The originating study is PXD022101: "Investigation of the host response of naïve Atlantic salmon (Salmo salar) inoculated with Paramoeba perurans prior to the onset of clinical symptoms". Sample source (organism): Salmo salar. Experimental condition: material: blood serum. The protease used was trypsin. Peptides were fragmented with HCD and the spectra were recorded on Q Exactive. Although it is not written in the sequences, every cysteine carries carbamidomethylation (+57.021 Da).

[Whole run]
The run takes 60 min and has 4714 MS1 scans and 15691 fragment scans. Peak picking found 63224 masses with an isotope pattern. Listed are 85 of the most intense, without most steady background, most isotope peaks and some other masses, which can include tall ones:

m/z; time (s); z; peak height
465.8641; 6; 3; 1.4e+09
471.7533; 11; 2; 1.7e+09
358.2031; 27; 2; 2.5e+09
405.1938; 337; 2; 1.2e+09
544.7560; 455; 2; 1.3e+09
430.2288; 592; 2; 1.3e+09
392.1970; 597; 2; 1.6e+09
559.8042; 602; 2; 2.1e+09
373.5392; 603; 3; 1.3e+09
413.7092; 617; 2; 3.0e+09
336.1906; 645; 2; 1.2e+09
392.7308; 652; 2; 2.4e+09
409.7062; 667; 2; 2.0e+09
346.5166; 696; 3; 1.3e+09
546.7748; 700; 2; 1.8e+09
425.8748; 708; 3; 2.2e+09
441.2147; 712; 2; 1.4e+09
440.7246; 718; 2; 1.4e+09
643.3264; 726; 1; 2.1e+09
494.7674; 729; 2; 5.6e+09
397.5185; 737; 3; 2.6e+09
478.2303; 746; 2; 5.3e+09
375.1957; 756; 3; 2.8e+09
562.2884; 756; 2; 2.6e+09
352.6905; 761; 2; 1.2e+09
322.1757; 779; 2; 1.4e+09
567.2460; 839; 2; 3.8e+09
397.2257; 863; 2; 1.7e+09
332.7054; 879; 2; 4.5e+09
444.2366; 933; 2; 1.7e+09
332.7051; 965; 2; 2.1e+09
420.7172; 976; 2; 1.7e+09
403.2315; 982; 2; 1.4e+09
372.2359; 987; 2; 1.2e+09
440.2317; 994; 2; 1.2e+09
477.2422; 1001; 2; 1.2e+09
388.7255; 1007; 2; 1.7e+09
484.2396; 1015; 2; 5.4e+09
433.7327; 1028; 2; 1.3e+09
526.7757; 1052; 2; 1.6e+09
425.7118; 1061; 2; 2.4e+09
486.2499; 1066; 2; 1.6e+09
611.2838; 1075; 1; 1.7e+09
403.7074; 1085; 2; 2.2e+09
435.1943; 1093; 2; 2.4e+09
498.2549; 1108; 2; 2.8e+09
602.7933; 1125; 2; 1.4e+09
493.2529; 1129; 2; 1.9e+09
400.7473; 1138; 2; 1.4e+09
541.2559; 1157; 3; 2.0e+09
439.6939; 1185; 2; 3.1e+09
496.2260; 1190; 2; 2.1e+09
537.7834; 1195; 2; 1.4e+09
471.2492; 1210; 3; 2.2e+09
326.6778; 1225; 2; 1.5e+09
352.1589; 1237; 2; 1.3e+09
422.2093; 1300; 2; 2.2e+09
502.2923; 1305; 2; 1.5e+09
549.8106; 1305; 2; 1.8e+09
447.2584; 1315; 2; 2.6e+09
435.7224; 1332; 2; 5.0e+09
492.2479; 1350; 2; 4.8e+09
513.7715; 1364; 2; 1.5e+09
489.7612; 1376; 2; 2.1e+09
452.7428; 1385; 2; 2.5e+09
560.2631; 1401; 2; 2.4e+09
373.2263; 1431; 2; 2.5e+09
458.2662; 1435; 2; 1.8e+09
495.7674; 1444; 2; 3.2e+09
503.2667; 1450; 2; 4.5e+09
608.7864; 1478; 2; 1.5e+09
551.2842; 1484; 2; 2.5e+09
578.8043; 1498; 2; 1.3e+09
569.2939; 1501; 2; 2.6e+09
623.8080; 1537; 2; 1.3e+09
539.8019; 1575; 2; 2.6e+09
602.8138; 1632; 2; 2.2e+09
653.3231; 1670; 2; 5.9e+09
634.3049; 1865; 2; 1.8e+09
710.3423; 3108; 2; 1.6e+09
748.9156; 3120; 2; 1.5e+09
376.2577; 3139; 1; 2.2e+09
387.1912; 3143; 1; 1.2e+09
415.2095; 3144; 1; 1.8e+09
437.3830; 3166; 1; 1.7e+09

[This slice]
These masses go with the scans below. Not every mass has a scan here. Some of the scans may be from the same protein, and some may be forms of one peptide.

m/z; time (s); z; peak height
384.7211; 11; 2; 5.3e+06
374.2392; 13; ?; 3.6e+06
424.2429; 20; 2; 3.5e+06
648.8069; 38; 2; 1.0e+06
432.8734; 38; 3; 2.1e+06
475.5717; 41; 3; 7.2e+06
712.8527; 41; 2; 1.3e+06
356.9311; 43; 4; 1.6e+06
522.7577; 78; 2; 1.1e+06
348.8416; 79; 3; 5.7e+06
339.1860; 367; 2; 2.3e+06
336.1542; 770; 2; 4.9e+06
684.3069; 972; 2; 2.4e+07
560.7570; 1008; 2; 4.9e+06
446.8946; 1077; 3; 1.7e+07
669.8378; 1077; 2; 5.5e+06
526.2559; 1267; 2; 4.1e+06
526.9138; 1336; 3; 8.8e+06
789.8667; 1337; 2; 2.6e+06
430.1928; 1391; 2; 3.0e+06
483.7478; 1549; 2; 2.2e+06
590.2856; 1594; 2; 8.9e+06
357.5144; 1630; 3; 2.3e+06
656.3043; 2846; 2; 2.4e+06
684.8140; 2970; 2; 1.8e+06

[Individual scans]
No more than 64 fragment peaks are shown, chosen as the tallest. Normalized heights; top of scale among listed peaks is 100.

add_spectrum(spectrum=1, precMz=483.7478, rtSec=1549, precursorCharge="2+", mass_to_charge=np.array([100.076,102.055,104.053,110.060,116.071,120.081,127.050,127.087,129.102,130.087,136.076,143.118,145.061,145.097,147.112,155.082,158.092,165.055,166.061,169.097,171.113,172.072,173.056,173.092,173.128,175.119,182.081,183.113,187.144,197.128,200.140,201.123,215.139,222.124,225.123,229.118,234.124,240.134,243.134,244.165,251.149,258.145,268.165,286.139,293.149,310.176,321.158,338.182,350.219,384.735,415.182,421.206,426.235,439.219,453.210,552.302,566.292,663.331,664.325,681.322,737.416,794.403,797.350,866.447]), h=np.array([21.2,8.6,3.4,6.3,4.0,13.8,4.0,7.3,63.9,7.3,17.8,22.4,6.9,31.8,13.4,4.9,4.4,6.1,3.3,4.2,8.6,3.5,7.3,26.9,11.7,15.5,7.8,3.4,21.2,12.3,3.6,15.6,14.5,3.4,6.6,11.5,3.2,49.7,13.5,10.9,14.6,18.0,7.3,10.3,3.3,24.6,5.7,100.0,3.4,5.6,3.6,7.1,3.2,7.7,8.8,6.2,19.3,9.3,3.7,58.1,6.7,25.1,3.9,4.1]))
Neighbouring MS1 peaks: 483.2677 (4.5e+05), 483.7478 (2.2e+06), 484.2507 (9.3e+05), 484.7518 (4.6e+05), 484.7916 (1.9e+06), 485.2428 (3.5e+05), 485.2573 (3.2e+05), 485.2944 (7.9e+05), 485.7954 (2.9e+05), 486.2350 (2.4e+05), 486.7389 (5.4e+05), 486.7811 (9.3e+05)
Annotation: 175.119 [y1 +R], 338.182 [y2 +Y], 453.210 [y3 +D], 566.292 [y4 +L], 681.322 [y5 +D], 794.403 [y6 +I], 173.092 [b2 +AT], 158.092 [y1-NH3], 321.158 [y2-NH3], 155.082 [b2-H2O], 268.165 [b3-H2O], 145.097 [a2], 136.076 [imm(Y)]
Peptide candidates:
1. ATIDLDYR - 99%
Protein: Aerolysin-like protein (LOC123726188, A0A1S3LFV6)

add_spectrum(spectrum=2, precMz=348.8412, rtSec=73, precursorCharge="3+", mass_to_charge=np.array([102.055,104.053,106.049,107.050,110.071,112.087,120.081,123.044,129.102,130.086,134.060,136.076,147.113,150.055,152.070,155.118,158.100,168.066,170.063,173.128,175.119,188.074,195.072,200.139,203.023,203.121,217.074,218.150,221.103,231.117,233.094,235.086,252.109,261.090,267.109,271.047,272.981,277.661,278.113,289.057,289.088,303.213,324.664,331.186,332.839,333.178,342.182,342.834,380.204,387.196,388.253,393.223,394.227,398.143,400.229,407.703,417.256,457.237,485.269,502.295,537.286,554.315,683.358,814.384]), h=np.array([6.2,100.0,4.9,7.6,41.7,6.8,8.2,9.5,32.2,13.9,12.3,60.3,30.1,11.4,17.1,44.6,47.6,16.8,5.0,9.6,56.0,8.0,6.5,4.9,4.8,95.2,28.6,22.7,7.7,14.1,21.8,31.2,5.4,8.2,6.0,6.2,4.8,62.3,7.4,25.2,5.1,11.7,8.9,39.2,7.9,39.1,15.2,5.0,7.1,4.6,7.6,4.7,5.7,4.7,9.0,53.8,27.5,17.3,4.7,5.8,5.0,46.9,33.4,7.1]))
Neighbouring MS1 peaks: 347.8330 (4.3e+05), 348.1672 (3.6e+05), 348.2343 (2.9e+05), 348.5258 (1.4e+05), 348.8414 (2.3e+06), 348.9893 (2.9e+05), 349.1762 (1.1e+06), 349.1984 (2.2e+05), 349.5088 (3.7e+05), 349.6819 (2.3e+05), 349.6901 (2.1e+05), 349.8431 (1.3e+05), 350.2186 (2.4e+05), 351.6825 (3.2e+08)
Annotation: 175.119 [y1 +R], 303.213 [y2 +K], 417.256 [y3 +N], 554.315 [y4 +H], 277.661 [y4++], 683.358 [y5 +E], 342.182 [y5++], 407.703 [y6++ +M], 457.237 [y7++ +V], 231.117 [b2 +MV], 400.229 [y3-NH3], 537.286 [y4-NH3], 333.178 [y5-H2O++], 203.121 [a2], 342.834 [prec-H2O+++], 233.094 [internal ME-CO], 252.109 [internal HN], 261.090 [internal ME], 267.109 [internal EH], 380.204 [internal HNK], 102.055 [imm(E)], 104.053 [imm(M)], 110.071 [imm(H)], 112.087 [imm(R-NH3)]
Peptide candidates:
1. MVMEHNKR - 99%
Protein: Cystein proteinase inhibitor protein salarin (salarin, Q70SU8)

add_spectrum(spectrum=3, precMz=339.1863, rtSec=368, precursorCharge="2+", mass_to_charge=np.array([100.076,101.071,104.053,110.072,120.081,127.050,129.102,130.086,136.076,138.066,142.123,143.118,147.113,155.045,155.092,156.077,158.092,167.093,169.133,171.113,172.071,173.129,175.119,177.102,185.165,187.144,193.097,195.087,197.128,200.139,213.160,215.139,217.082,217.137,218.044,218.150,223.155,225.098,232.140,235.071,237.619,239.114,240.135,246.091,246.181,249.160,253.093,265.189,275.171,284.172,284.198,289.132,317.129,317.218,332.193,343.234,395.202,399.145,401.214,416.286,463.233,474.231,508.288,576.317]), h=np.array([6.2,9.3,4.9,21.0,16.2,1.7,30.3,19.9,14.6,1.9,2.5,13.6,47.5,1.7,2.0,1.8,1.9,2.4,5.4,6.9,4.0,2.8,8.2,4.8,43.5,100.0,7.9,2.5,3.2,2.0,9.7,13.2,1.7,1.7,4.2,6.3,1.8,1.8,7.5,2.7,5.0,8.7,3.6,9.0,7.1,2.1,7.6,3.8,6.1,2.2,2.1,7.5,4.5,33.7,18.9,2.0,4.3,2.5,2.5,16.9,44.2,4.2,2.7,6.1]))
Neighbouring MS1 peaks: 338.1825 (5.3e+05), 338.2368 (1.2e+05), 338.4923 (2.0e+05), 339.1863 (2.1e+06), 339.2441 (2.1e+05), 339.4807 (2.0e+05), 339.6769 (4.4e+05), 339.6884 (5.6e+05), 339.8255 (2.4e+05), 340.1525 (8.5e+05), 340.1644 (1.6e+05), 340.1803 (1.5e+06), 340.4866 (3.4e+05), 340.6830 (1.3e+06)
Annotation: 147.113 [y1 +K], 218.150 [y2 +A], 275.171 [y3 +G], 332.193 [y4 +G], 463.233 [y5 +M], 576.317 [y6 +L], 215.139 [b2 +TL], 129.102 [y1-H2O], 130.086 [y1-NH3], 200.139 [y2-H2O], 197.128 [b2-H2O], 187.144 [a2], 246.091 [internal MGG], 317.129 [internal MGGA], 104.053 [imm(M)]
Peptide candidates:
1. TLMGGAK - 99%
Protein: Pigment epithelium-derived factor (LOC106603571, A0A1S3RKU6)

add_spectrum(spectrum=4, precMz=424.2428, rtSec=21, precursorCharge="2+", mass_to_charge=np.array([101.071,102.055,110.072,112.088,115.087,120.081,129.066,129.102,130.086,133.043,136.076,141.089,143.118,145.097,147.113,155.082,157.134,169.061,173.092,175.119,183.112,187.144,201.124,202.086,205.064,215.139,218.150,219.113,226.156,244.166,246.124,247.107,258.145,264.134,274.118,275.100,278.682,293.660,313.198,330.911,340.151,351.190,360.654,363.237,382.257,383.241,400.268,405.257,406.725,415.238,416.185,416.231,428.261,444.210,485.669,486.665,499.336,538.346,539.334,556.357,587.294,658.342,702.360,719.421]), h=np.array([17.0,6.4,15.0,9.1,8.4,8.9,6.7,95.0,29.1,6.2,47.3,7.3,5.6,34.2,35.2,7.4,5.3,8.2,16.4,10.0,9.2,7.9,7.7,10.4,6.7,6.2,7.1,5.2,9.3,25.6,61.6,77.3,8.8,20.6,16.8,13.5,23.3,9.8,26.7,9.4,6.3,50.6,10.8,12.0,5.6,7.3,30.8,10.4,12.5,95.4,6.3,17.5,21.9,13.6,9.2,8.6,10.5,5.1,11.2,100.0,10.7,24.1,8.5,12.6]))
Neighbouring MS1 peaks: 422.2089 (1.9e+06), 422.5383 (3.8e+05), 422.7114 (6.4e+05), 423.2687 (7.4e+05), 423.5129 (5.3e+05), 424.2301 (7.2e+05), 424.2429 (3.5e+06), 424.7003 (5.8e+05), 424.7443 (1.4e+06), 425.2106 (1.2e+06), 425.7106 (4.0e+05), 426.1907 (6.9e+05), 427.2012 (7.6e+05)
Annotation: 147.113 [y1 +K], 244.166 [y2 +P], 400.268 [y3 +R], 499.336 [y4 +V], 556.357 [y5 +G], 278.682 [y5++], 719.421 [y6 +Y], 351.190 [b6++], 129.102 [y1-H2O], 130.086 [y1-NH3], 226.156 [y2-H2O], 382.257 [y3-H2O], 383.241 [y3-NH3], 539.334 [y5-NH3], 274.118 [b2-H2O], 275.100 [b2-NH3], 587.294 [b5-NH3], 293.660 [b5-H2O++], 101.071 [a1], 264.134 [a2], 415.238 [prec-H2O++], 313.198 [internal GVR], 112.088 [imm(R-NH3)], 136.076 [imm(Y)]
Peptide candidates:
1. QYGVRPK - 99%
Protein: Pigment epithelium-derived factor (LOC106603571, A0A1S3RKU6)

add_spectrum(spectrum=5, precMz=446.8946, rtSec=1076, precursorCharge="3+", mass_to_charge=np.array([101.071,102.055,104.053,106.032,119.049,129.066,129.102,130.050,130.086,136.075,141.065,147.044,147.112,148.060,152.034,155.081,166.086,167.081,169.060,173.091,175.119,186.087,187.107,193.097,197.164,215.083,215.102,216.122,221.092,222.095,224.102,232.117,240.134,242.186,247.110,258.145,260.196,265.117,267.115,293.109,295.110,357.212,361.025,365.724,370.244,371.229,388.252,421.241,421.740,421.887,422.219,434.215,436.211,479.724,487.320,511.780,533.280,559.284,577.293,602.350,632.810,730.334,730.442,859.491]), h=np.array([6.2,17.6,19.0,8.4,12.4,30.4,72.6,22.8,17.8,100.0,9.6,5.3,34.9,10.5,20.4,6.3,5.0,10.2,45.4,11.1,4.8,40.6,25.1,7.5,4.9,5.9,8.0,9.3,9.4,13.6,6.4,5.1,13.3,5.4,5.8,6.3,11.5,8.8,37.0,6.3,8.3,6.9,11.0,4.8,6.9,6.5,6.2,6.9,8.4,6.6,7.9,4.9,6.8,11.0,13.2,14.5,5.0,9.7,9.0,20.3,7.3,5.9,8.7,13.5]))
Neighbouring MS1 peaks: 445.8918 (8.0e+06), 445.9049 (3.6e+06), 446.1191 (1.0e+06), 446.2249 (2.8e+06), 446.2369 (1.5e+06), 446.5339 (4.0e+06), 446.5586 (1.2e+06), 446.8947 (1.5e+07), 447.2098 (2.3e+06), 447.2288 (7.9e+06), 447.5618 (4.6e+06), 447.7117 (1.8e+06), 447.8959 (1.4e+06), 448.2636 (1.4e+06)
Annotation: 147.112 [y1 +K], 260.196 [y2 +I], 388.252 [y3 +Q], 487.320 [y4 +V], 602.350 [y5 +D], 730.442 [y6 +K], 365.724 [y6++], 859.491 [y7 +E], 511.780 [y8++ +Y], 577.293 [y9++ +M], 186.087 [b2 +GQ], 129.102 [y1-H2O], 130.086 [y1-NH3], 242.186 [y2-H2O], 370.244 [y3-H2O], 371.229 [y3-NH3], 357.212 [y6-NH3++], 421.241 [y7-H2O++], 421.740 [y7-NH3++], 632.810 [y10-NH3++], 169.060 [b2-NH3], 187.107 [internal DV-CO], 215.102 [internal DV], 240.134 [internal EK-H2O], 258.145 [internal EK], 265.117 [internal YE-CO], 267.115 [internal MY-CO], 293.109 [internal YE], 295.110 [internal MY], 101.071 [imm(Q)], 102.055 [imm(E)], 104.053 [imm(M)], 136.075 [imm(Y)]
Peptide candidates:
1. GQMYEKDVQIK - 99%
Protein: C3/C5 convertase (LOC106569366, A0A1S3LZP4)

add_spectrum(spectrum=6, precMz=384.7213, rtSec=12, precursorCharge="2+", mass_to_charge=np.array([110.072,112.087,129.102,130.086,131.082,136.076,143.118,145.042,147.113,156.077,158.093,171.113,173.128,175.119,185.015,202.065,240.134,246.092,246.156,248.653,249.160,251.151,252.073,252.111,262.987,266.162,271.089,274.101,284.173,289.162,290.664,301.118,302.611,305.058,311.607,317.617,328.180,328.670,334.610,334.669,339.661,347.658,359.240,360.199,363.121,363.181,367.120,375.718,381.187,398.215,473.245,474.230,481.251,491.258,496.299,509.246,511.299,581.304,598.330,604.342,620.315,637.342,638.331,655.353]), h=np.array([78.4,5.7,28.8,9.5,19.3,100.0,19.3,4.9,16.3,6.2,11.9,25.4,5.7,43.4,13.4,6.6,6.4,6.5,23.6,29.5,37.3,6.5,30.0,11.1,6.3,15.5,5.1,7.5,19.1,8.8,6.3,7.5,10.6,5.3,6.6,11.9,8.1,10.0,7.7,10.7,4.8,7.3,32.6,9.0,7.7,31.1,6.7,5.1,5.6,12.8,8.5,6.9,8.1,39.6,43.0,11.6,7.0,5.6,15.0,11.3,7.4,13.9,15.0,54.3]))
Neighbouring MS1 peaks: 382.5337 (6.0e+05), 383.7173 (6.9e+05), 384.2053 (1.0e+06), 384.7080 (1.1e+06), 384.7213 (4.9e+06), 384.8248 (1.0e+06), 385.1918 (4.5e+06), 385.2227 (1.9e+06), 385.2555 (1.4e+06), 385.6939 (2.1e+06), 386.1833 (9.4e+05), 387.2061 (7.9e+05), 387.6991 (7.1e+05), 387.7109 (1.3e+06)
Annotation: 147.113 [y1 +K], 284.173 [y2 +H], 398.215 [y3 +N], 511.299 [y4 +L], 598.330 [y5 +S], 655.353 [y6 +G], 328.180 [y6++], 171.113 [b2 +LG], 129.102 [y1-H2O], 130.086 [y1-NH3], 266.162 [y2-H2O], 381.187 [y3-NH3], 581.304 [y5-NH3], 290.664 [y5-H2O++], 637.342 [y6-H2O], 638.331 [y6-NH3], 240.134 [b3-H2O], 143.118 [a2], 375.718 [prec-H2O++], 110.072 [imm(H)]
Peptide candidates:
1. LGSLNHK - 99%
Protein: Pigment epithelium-derived factor (LOC106603571, A0A1S3RKU6)

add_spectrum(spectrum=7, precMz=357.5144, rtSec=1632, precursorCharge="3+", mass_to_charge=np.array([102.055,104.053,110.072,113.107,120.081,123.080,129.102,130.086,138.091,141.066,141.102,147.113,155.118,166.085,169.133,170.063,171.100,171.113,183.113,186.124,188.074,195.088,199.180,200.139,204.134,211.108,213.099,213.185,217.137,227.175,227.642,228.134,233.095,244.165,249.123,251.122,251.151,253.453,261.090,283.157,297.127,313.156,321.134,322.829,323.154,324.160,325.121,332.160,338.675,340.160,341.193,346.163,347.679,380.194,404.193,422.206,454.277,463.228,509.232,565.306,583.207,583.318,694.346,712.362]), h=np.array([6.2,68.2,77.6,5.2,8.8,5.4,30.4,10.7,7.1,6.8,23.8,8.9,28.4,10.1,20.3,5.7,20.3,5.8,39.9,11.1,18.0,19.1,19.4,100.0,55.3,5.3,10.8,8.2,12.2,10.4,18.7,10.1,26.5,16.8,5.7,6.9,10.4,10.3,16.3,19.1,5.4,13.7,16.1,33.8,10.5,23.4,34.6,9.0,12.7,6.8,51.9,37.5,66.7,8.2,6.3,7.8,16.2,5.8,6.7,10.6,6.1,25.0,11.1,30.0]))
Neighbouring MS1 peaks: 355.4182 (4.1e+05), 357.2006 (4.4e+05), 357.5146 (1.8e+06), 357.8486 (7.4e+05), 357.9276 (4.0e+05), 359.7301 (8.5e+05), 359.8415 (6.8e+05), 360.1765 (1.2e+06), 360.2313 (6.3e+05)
Annotation: 147.113 [y1 +K], 204.134 [y2 +G], 341.193 [y3 +H], 171.100 [y3++], 454.277 [y4 +I], 227.642 [y4++], 583.318 [y5 +E], 712.362 [y6 +E], 422.206 [y7++ +M], 228.134 [b2 +NL], 129.102 [y1-H2O], 130.086 [y1-NH3], 186.124 [y2-H2O], 565.306 [y5-H2O], 283.157 [y5-H2O++], 694.346 [y6-H2O], 347.679 [y6-H2O++], 211.108 [b2-NH3], 200.139 [a2], 195.088 [internal HG], 233.095 [internal ME-CO], 251.151 [internal IH], 261.090 [internal ME], 380.194 [internal EIH], 509.232 [internal EEIH], 102.055 [imm(E)], 104.053 [imm(M)], 110.072 [imm(H)]
Peptide candidates:
1. NLMEEIHGK - 99%
Protein: C3/C5 convertase (LOC106569366, A0A1S3LZP4)

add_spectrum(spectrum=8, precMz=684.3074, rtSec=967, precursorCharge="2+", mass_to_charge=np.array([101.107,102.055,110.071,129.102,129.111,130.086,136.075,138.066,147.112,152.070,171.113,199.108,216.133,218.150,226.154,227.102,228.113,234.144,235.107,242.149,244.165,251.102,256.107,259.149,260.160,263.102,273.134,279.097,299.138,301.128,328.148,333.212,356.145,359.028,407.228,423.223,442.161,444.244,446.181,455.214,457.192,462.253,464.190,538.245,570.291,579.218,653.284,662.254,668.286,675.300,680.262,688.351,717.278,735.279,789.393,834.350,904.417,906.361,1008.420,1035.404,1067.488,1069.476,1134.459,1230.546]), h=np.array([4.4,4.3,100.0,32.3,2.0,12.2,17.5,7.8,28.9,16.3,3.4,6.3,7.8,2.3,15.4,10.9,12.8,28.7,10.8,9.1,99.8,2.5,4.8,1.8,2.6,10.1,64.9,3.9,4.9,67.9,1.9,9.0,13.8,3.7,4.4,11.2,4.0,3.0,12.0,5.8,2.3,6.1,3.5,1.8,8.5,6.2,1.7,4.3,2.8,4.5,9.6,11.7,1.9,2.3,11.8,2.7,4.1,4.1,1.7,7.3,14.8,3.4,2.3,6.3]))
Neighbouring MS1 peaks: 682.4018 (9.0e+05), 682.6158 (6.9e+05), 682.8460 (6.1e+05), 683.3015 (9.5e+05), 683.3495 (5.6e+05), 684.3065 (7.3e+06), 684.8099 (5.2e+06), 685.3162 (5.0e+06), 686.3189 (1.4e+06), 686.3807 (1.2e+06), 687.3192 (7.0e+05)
Annotation: 147.112 [y1 +K], 234.144 [y2 +S], 333.212 [y3 +V], 462.253 [y4 +E], 688.351 [y6 +PE], 789.393 [y7 +T], 904.417 [y8 +D], 1067.488 [y9 +Y], 1230.546 [y10 +Y], 301.128 [b2 +HY], 464.190 [b3 +Y], 579.218 [b4 +D], 680.262 [b5 +T], 906.361 [b7 +PE], 1035.404 [b8 +E], 1134.459 [b9 +V], 129.102 [y1-H2O], 130.086 [y1-NH3], 216.133 [y2-H2O], 444.244 [y4-H2O], 446.181 [b3-H2O], 662.254 [b5-H2O], 273.134 [a2], 675.300 [prec-H2O++], 171.113 [internal TP-CO], 199.108 [internal TP], 227.102 [internal PE], 251.102 [internal YD-CO], 279.097 [internal YD], 328.148 [internal TPE], 356.145 [internal PEE], 442.161 [internal YYD], 455.214 [internal PEEV], 457.192 [internal TPEE], 101.107 [imm(K)], 102.055 [imm(E)], 110.071 [imm(H)], 136.075 [imm(Y)]
Peptide candidates:
1. HYYDTPEEVSK - 99%
Protein: C3/C5 convertase (LOC106569366, A0A1S3LZP4)

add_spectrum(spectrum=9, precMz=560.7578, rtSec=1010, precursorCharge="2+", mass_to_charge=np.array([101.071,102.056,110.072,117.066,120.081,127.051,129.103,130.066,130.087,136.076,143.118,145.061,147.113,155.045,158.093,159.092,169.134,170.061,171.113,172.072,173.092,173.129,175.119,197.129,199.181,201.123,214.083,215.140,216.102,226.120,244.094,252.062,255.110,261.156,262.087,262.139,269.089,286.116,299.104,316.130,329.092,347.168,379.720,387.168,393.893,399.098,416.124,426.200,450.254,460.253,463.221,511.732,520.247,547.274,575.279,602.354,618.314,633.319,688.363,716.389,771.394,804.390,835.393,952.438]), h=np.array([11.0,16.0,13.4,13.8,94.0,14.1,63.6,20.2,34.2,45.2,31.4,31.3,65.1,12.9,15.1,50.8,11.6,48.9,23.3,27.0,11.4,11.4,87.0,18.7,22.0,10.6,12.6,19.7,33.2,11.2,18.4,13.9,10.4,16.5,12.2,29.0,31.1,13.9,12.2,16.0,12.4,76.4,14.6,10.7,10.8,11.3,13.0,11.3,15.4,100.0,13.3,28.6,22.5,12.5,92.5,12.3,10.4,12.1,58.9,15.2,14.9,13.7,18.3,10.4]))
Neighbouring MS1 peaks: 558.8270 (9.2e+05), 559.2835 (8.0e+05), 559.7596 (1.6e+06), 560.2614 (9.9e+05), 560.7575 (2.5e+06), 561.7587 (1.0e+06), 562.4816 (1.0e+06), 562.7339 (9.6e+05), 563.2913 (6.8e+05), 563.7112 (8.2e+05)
Annotation: 175.119 [y1 +R], 347.168 [y3 +GD], 460.253 [y4 +I], 575.279 [y5 +D], 688.363 [y6 +L], 835.393 [y7 +M(+15.99)], 172.072 [b2 +NG], 286.116 [b3 +N], 158.093 [y1-NH3], 155.045 [b2-NH3], 269.089 [b3-NH3], 416.124 [b4-NH3]
Peptide candidates:
1. NGNM(+15.99)LDIGDR - 99%
Protein: C3/C5 convertase (LOC106569366, A0A1S3LZP4)

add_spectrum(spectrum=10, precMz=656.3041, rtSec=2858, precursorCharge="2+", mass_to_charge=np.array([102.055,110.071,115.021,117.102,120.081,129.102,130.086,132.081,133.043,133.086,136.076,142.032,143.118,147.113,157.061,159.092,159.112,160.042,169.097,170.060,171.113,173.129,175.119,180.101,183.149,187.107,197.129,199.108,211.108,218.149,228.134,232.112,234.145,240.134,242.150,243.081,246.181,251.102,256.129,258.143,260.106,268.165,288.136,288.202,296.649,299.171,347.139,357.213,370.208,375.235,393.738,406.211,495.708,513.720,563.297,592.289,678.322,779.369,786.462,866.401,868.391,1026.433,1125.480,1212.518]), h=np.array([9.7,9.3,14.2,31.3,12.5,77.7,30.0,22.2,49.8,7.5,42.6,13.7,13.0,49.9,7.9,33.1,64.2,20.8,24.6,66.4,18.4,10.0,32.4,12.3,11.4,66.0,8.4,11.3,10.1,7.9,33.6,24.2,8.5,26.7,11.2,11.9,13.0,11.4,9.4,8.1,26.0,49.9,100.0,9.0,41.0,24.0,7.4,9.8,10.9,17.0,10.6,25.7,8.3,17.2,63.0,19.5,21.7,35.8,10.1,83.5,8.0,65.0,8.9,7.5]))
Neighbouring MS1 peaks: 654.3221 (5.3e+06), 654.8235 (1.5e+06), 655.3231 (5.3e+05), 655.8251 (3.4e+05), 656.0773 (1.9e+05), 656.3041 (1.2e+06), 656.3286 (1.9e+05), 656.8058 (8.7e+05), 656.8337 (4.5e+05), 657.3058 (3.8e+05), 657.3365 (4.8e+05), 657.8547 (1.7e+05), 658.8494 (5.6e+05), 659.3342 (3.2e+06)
Annotation: 175.119 [y1 +R], 288.202 [y2 +I], 375.235 [y3 +S], 563.297 [y5 +GM], 678.322 [y6 +D], 779.369 [y7 +T], 866.401 [y8 +S], 1026.433 [y9 +C], 513.720 [y9++], 187.107 [b2 +VS], 169.097 [b2-H2O], 268.165 [b3-H2O], 159.112 [a2], 347.139 [internal SVC], 133.043 [imm(C(cam))]
Peptide candidates:
1. VSVCSTDGMSIR - 99%
Protein: C3/C5 convertase (LOC106569366, A0A1S3LZP4)

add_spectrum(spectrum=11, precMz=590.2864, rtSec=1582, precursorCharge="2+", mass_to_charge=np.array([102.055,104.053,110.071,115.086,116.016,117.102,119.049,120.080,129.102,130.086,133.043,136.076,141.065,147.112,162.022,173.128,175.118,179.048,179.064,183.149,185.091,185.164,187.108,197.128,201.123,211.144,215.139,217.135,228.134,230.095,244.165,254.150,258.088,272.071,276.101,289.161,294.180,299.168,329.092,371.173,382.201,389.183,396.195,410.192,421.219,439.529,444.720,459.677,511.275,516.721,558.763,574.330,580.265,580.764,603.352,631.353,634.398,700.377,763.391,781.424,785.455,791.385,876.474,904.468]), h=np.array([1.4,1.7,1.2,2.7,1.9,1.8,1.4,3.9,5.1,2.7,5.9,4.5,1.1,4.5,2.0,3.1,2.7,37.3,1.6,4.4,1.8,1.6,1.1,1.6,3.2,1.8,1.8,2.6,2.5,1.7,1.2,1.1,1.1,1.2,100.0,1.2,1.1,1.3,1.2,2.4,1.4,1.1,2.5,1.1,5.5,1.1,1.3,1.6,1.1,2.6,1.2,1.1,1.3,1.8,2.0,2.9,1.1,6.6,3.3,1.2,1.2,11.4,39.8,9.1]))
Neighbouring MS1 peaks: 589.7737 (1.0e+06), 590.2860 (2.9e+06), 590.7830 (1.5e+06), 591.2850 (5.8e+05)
Annotation: 179.048 [y1 +C], 276.101 [y2 +P], 389.183 [y3 +I], 421.219 [b3 +YTR], 631.353 [b5 +PI], 791.385 [b6 +C], 396.195 [b6++], 904.468 [b7 +I], 258.088 [y2-H2O], 371.173 [y3-H2O], 763.391 [a6], 876.474 [a7], 183.149 [internal PI-CO], 211.144 [internal PI], 133.043 [imm(C(cam))], 136.076 [imm(Y)]
Peptide candidates:
1. YTRPICIPC - 98%
Protein: C3/C5 convertase (LOC106569366, A0A1S3LZP4)

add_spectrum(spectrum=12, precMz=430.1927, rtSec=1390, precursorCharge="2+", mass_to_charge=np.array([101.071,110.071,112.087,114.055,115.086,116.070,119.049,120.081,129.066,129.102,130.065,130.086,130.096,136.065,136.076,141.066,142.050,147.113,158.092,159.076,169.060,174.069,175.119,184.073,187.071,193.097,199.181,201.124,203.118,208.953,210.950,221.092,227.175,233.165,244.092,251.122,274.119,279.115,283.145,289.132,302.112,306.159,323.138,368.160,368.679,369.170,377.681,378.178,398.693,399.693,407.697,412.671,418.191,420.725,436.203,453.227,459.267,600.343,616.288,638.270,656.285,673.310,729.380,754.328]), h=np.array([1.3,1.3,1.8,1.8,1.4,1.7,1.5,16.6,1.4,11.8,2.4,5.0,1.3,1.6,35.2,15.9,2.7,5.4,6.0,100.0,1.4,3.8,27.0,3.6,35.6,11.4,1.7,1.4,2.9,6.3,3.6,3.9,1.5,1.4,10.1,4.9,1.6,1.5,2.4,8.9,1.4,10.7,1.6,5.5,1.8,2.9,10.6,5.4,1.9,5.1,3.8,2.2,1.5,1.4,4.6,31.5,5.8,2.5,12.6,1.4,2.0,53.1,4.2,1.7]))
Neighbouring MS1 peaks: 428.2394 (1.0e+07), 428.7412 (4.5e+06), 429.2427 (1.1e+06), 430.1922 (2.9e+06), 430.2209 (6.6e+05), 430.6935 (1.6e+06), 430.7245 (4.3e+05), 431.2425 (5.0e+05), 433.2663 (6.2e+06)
Annotation: 175.119 [y1 +R], 306.159 [y2 +M], 453.227 [y3 +F], 616.288 [y4 +Y], 673.310 [y5 +G], 187.071 [b2 +DA], 244.092 [b3 +G], 158.092 [y1-NH3], 289.132 [y2-NH3], 436.203 [y3-NH3], 656.285 [y5-NH3], 169.060 [b2-H2O], 159.076 [a2], 101.071 [internal AG-CO], 129.066 [internal AG], 193.097 [internal GY-CO], 221.092 [internal GY], 251.122 [internal FM-CO], 279.115 [internal FM], 368.160 [internal GYF], 112.087 [imm(R-NH3)], 120.081 [imm(F)], 136.076 [imm(Y)]
Peptide candidates:
1. DAGYFMR - 98%
Protein: Meprin A subunit (mep1a.2, A0A1S3MAL5)

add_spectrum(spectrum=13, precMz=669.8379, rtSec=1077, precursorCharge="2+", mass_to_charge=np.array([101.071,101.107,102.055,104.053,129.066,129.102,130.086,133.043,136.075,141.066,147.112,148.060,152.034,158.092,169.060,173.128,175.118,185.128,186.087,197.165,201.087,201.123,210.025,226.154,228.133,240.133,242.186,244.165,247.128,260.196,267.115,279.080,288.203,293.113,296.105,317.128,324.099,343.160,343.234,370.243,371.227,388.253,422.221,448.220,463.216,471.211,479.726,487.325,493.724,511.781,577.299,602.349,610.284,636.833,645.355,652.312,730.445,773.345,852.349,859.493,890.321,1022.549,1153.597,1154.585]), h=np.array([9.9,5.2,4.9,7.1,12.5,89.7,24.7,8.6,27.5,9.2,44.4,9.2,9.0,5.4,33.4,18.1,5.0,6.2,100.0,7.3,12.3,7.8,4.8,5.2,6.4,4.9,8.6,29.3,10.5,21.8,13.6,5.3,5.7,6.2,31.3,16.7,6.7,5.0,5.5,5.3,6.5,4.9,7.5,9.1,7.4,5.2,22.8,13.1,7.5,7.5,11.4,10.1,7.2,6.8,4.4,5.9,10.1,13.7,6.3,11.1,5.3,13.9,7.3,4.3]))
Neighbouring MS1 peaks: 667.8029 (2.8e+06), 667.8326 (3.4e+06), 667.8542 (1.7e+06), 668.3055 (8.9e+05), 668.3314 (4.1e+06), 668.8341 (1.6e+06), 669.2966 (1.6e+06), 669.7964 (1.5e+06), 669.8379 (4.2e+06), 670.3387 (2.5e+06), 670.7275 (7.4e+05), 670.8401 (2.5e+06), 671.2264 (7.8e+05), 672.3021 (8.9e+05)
Same neutral mass as scan 5, at another charge and at about the same time. The peaks in common include that scan's y2, y3, y4, y5, y6, y7, y8++ and y9++.
Annotation: 147.112 [y1 +K], 260.196 [y2 +I], 388.253 [y3 +Q], 487.325 [y4 +V], 602.349 [y5 +D], 730.445 [y6 +K], 859.493 [y7 +E], 1022.549 [y8 +Y], 511.781 [y8++], 1153.597 [y9 +M], 577.299 [y9++], 186.087 [b2 +GQ], 317.128 [b3 +M], 852.349 [b7], 129.102 [y1-H2O], 130.086 [y1-NH3], 242.186 [y2-H2O], 370.243 [y3-H2O], 371.227 [y3-NH3], 169.060 [b2-NH3], 158.092 [a2], 228.133 [internal VQ], 293.113 [internal YE], 343.160 [internal DVQ], 101.071 [imm(Q)], 101.107 [imm(K)], 102.055 [imm(E)], 104.053 [imm(M)], 136.075 [imm(Y)]
Peptide candidates:
1. GQMYEKDVQIK - 99%
Protein: C3/C5 convertase (LOC106569366, A0A1S3LZP4)

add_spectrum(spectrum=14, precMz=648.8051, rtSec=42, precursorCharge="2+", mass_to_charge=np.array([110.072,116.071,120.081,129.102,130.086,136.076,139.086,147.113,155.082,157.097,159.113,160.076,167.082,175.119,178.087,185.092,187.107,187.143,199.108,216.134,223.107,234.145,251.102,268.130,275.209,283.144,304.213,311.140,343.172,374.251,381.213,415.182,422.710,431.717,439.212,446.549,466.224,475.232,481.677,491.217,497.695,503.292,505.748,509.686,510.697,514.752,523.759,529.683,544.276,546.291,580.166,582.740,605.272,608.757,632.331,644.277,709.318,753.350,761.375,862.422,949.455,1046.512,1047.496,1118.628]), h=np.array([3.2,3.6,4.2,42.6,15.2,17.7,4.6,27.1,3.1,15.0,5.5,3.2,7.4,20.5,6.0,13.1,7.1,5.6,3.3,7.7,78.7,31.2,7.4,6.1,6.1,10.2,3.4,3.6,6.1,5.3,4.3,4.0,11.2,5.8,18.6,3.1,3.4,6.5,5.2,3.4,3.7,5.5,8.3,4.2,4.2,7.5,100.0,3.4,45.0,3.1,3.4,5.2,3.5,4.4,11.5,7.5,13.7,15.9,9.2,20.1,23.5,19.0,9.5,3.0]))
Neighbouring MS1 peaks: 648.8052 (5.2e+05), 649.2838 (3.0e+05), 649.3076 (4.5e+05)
Annotation: 175.119 [y1 +R], 374.251 [y3 +AK], 503.292 [y4 +E], 632.331 [y5 +E], 761.375 [y6 +E], 862.422 [y7 +T], 431.717 [y7++], 949.455 [y8 +S], 475.232 [y8++], 1046.512 [y9 +P], 523.759 [y9++], 251.102 [b2 +SY], 422.710 [y7-H2O++], 466.224 [y8-H2O++], 514.752 [y9-H2O++], 223.107 [a2], 157.097 [internal PS-CO], 167.082 [internal PS-H2O], 185.092 [internal PS], 415.182 [internal PSTE], 136.076 [imm(Y)]
Peptide candidates:
1. SYPSTEEEAKR - 99%
Protein: Cystein proteinase inhibitor protein salarin (salarin, Q70SU8)

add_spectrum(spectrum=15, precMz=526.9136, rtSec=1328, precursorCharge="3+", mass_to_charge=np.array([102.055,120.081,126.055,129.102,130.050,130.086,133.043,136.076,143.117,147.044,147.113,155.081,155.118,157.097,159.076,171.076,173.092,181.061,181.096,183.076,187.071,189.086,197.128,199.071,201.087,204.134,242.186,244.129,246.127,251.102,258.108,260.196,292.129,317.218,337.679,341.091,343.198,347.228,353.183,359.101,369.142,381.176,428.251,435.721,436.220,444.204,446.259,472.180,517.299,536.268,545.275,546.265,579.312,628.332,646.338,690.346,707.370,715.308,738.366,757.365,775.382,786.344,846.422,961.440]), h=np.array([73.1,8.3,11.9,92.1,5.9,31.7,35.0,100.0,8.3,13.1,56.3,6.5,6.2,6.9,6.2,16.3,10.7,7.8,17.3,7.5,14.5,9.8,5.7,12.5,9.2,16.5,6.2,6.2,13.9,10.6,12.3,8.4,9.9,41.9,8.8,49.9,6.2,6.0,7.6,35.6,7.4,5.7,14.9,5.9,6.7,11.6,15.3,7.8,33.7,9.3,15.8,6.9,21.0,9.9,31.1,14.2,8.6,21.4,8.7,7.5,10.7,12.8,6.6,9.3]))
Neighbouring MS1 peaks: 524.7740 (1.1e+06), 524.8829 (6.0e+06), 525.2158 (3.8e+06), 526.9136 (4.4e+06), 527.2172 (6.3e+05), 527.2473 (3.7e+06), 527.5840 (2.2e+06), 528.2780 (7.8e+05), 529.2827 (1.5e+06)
Annotation: 147.113 [y1 +K], 260.196 [y2 +I], 317.218 [y3 +G], 446.259 [y4 +E], 517.299 [y5 +A], 646.338 [y6 +E], 775.382 [y7 +E], 846.422 [y8 +A], 961.440 [y9 +D], 545.275 [y10++ +K], 129.102 [y1-H2O], 130.086 [y1-NH3], 242.186 [y2-H2O], 428.251 [y4-H2O], 628.332 [y6-H2O], 757.365 [y7-H2O], 536.268 [y10-H2O++], 199.071 [b2-H2O], 359.101 [b3-H2O], 472.180 [b4-H2O], 715.308 [b6-H2O], 786.344 [b7-H2O], 102.055 [a1], 189.086 [a2], 159.076 [internal DA-CO], 173.092 [internal AE-CO], 183.076 [internal AE-H2O], 187.071 [internal DA], 201.087 [internal AE], 244.129 [internal KD], 258.108 [internal AEG], 133.043 [imm(C(cam))]
Peptide candidates:
1. ESCIKDAEEAEGIK - 99%
Protein: C3/C5 convertase (LOC106569366, A0A1S3LZP4)

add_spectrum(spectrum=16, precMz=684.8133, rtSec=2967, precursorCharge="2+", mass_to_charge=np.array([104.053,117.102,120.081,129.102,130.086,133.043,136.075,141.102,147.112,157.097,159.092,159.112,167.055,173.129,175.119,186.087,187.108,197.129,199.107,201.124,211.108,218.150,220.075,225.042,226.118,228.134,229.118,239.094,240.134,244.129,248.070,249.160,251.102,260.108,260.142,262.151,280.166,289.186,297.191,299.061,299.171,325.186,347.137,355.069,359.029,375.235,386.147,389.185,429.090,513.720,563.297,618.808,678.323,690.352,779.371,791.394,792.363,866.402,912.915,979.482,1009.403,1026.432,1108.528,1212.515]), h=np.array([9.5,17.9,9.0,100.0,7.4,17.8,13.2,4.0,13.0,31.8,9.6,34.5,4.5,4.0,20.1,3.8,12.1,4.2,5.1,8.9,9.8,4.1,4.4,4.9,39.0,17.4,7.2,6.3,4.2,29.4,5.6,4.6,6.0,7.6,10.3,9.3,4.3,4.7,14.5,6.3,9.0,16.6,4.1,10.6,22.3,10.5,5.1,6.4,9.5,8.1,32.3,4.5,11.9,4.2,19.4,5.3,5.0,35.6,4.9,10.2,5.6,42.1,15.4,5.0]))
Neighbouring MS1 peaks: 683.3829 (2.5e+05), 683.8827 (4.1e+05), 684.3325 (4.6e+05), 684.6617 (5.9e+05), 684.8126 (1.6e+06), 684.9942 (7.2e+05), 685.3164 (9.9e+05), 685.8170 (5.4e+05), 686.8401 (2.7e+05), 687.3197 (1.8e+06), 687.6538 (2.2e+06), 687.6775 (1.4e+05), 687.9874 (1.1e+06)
Compared with scan 10, the neutral mass is about 57.02 Da heavier. The peaks in common include that scan's y1, y3, y5, y6, y7, y8, y9 and y9++. Moved by the same mass: that scan's b2 to 244.129 (b3 here).
Annotation: 175.119 [y1 +R], 375.235 [y3 +SI], 563.297 [y5 +GM], 678.323 [y6 +D], 779.371 [y7 +T], 866.402 [y8 +S], 1026.432 [y9 +C], 513.720 [y9++], 157.097 [b2 +GV], 244.129 [b3 +S], 1009.403 [y9-NH3], 226.118 [b3-H2O], 325.186 [b4-H2O], 129.102 [a2], 159.112 [internal VS-CO], 173.129 [internal SI-CO], 187.108 [internal VS], 201.124 [internal SI], 220.075 [internal CS-CO], 248.070 [internal CS], 260.108 [internal VC], 347.137 [internal SVC], 389.185 [internal GMSI], 104.053 [imm(M)], 133.043 [imm(C(cam))]
Peptide candidates:
1. GVSVCSTDGMSIR - 99%
Protein: C3/C5 convertase (LOC106569366, A0A1S3LZP4)

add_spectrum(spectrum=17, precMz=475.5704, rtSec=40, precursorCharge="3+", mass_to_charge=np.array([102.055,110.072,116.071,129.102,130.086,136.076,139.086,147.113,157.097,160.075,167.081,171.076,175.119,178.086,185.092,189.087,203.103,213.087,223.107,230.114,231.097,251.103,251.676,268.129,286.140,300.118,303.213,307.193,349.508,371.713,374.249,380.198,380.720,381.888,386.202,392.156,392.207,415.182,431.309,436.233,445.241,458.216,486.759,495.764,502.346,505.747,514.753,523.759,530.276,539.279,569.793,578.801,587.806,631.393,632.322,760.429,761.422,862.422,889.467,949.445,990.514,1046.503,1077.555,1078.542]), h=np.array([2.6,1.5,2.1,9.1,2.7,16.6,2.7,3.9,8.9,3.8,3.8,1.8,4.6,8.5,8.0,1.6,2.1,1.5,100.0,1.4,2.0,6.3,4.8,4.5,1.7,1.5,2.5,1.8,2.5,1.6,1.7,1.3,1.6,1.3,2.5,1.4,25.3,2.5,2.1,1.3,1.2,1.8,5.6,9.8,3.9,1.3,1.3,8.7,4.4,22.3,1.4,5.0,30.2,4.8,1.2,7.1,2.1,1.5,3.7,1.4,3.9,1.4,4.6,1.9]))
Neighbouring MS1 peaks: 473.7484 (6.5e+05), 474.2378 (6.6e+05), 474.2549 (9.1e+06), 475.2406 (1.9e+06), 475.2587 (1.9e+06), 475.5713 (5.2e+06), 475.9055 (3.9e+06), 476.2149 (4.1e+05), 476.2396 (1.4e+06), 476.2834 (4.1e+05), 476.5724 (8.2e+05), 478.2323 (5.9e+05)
Compared with scan 14, the neutral mass is about 128.09 Da heavier. Recurring here: scan 14's b2. Shifted by that mass: that scan's y1 to 303.213 (y2 here), y3 to 502.346 (y4 here), y4 to 631.393 (y5 here), y5 to 760.429 (y6 here), y6 to 889.467 (y7 here).
Annotation: 147.113 [y1 +K], 303.213 [y2 +R], 431.309 [y3 +K], 502.346 [y4 +A], 251.676 [y4++], 631.393 [y5 +E], 760.429 [y6 +E], 380.720 [y6++], 889.467 [y7 +E], 445.241 [y7++], 990.514 [y8 +T], 495.764 [y8++], 1077.555 [y9 +S], 539.279 [y9++], 587.806 [y10++ +P], 392.207 [y10+++], 251.103 [b2 +SY], 129.102 [y1-H2O], 130.086 [y1-NH3], 307.193 [y5-H2O++], 371.713 [y6-H2O++], 436.233 [y7-H2O++], 486.759 [y8-H2O++], 530.276 [y9-H2O++], 578.801 [y10-H2O++], 223.107 [a2], 157.097 [internal PS-CO], 167.081 [internal PS-H2O], 171.076 [internal ST-H2O], 185.092 [internal PS], 189.087 [internal ST], 203.103 [internal TE-CO], 213.087 [internal TE-H2O], 231.097 [internal TE], 268.129 [internal PST-H2O], 286.140 [internal PST], 415.182 [internal PSTE], 102.055 [imm(E)], 136.076 [imm(Y)]
Peptide candidates:
1. SYPSTEEEAKRK - 99%
Protein: Cystein proteinase inhibitor protein salarin (salarin, Q70SU8)

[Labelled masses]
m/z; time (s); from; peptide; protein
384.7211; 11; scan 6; LGSLNHK; Pigment epithelium-derived factor (A0A1S3RKU6)
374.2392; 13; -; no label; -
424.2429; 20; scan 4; QYGVRPK; Pigment epithelium-derived factor (A0A1S3RKU6)
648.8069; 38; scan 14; SYPSTEEEAKR; salarin
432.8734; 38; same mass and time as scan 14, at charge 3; SYPSTEEEAKR; salarin
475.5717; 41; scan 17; SYPSTEEEAKRK; salarin
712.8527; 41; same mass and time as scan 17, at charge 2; SYPSTEEEAKRK; salarin
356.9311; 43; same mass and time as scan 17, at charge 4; SYPSTEEEAKRK; salarin
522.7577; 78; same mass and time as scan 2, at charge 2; MVMEHNKR; salarin
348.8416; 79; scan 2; MVMEHNKR; salarin
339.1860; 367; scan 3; TLMGGAK; Pigment epithelium-derived factor (A0A1S3RKU6)
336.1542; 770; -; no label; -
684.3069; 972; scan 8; HYYDTPEEVSK; C3/C5 convertase (A0A1S3LZP4)
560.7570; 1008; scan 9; NGNM(+15.99)LDIGDR; C3/C5 convertase (A0A1S3LZP4)
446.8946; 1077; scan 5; GQMYEKDVQIK; C3/C5 convertase (A0A1S3LZP4)
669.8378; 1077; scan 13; GQMYEKDVQIK; C3/C5 convertase (A0A1S3LZP4)
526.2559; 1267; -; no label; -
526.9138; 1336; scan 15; ESCIKDAEEAEGIK; C3/C5 convertase (A0A1S3LZP4)
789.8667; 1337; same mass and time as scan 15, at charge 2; ESCIKDAEEAEGIK; C3/C5 convertase (A0A1S3LZP4)
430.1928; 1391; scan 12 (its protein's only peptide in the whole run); DAGYFMR; mep1a.2 (rests on one peptide)
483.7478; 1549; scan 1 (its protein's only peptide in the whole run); ATIDLDYR; Aerolysin-like protein (A0A1S3LFV6) (rests on one peptide)
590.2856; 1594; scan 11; YTRPICIPC; C3/C5 convertase (A0A1S3LZP4)
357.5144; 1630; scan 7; NLMEEIHGK; C3/C5 convertase (A0A1S3LZP4)
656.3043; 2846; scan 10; VSVCSTDGMSIR; C3/C5 convertase (A0A1S3LZP4)
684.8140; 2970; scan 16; GVSVCSTDGMSIR; C3/C5 convertase (A0A1S3LZP4)

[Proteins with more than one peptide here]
- Scans 2, 14 and 17: 3 peptides of Cystein proteinase inhibitor protein salarin (salarin, Q70SU8). These scans cover residues 44-55 and 304-311 of its 342 residues.
- Scans 3, 4 and 6: 3 peptides of Pigment epithelium-derived factor (LOC106603571, A0A1S3RKU6). These scans cover residues 214-227 and 405-411 of its 467 residues.
- Scans 5, 7, 8, 9, 10, 11, 13, 15 and 16: 8 peptides of C3/C5 convertase (LOC106569366, A0A1S3LZP4). These scans cover residues 23-35, 165-174, 210-220, 390-398, 574-582, 621-631 and 637-650 of its 753 residues.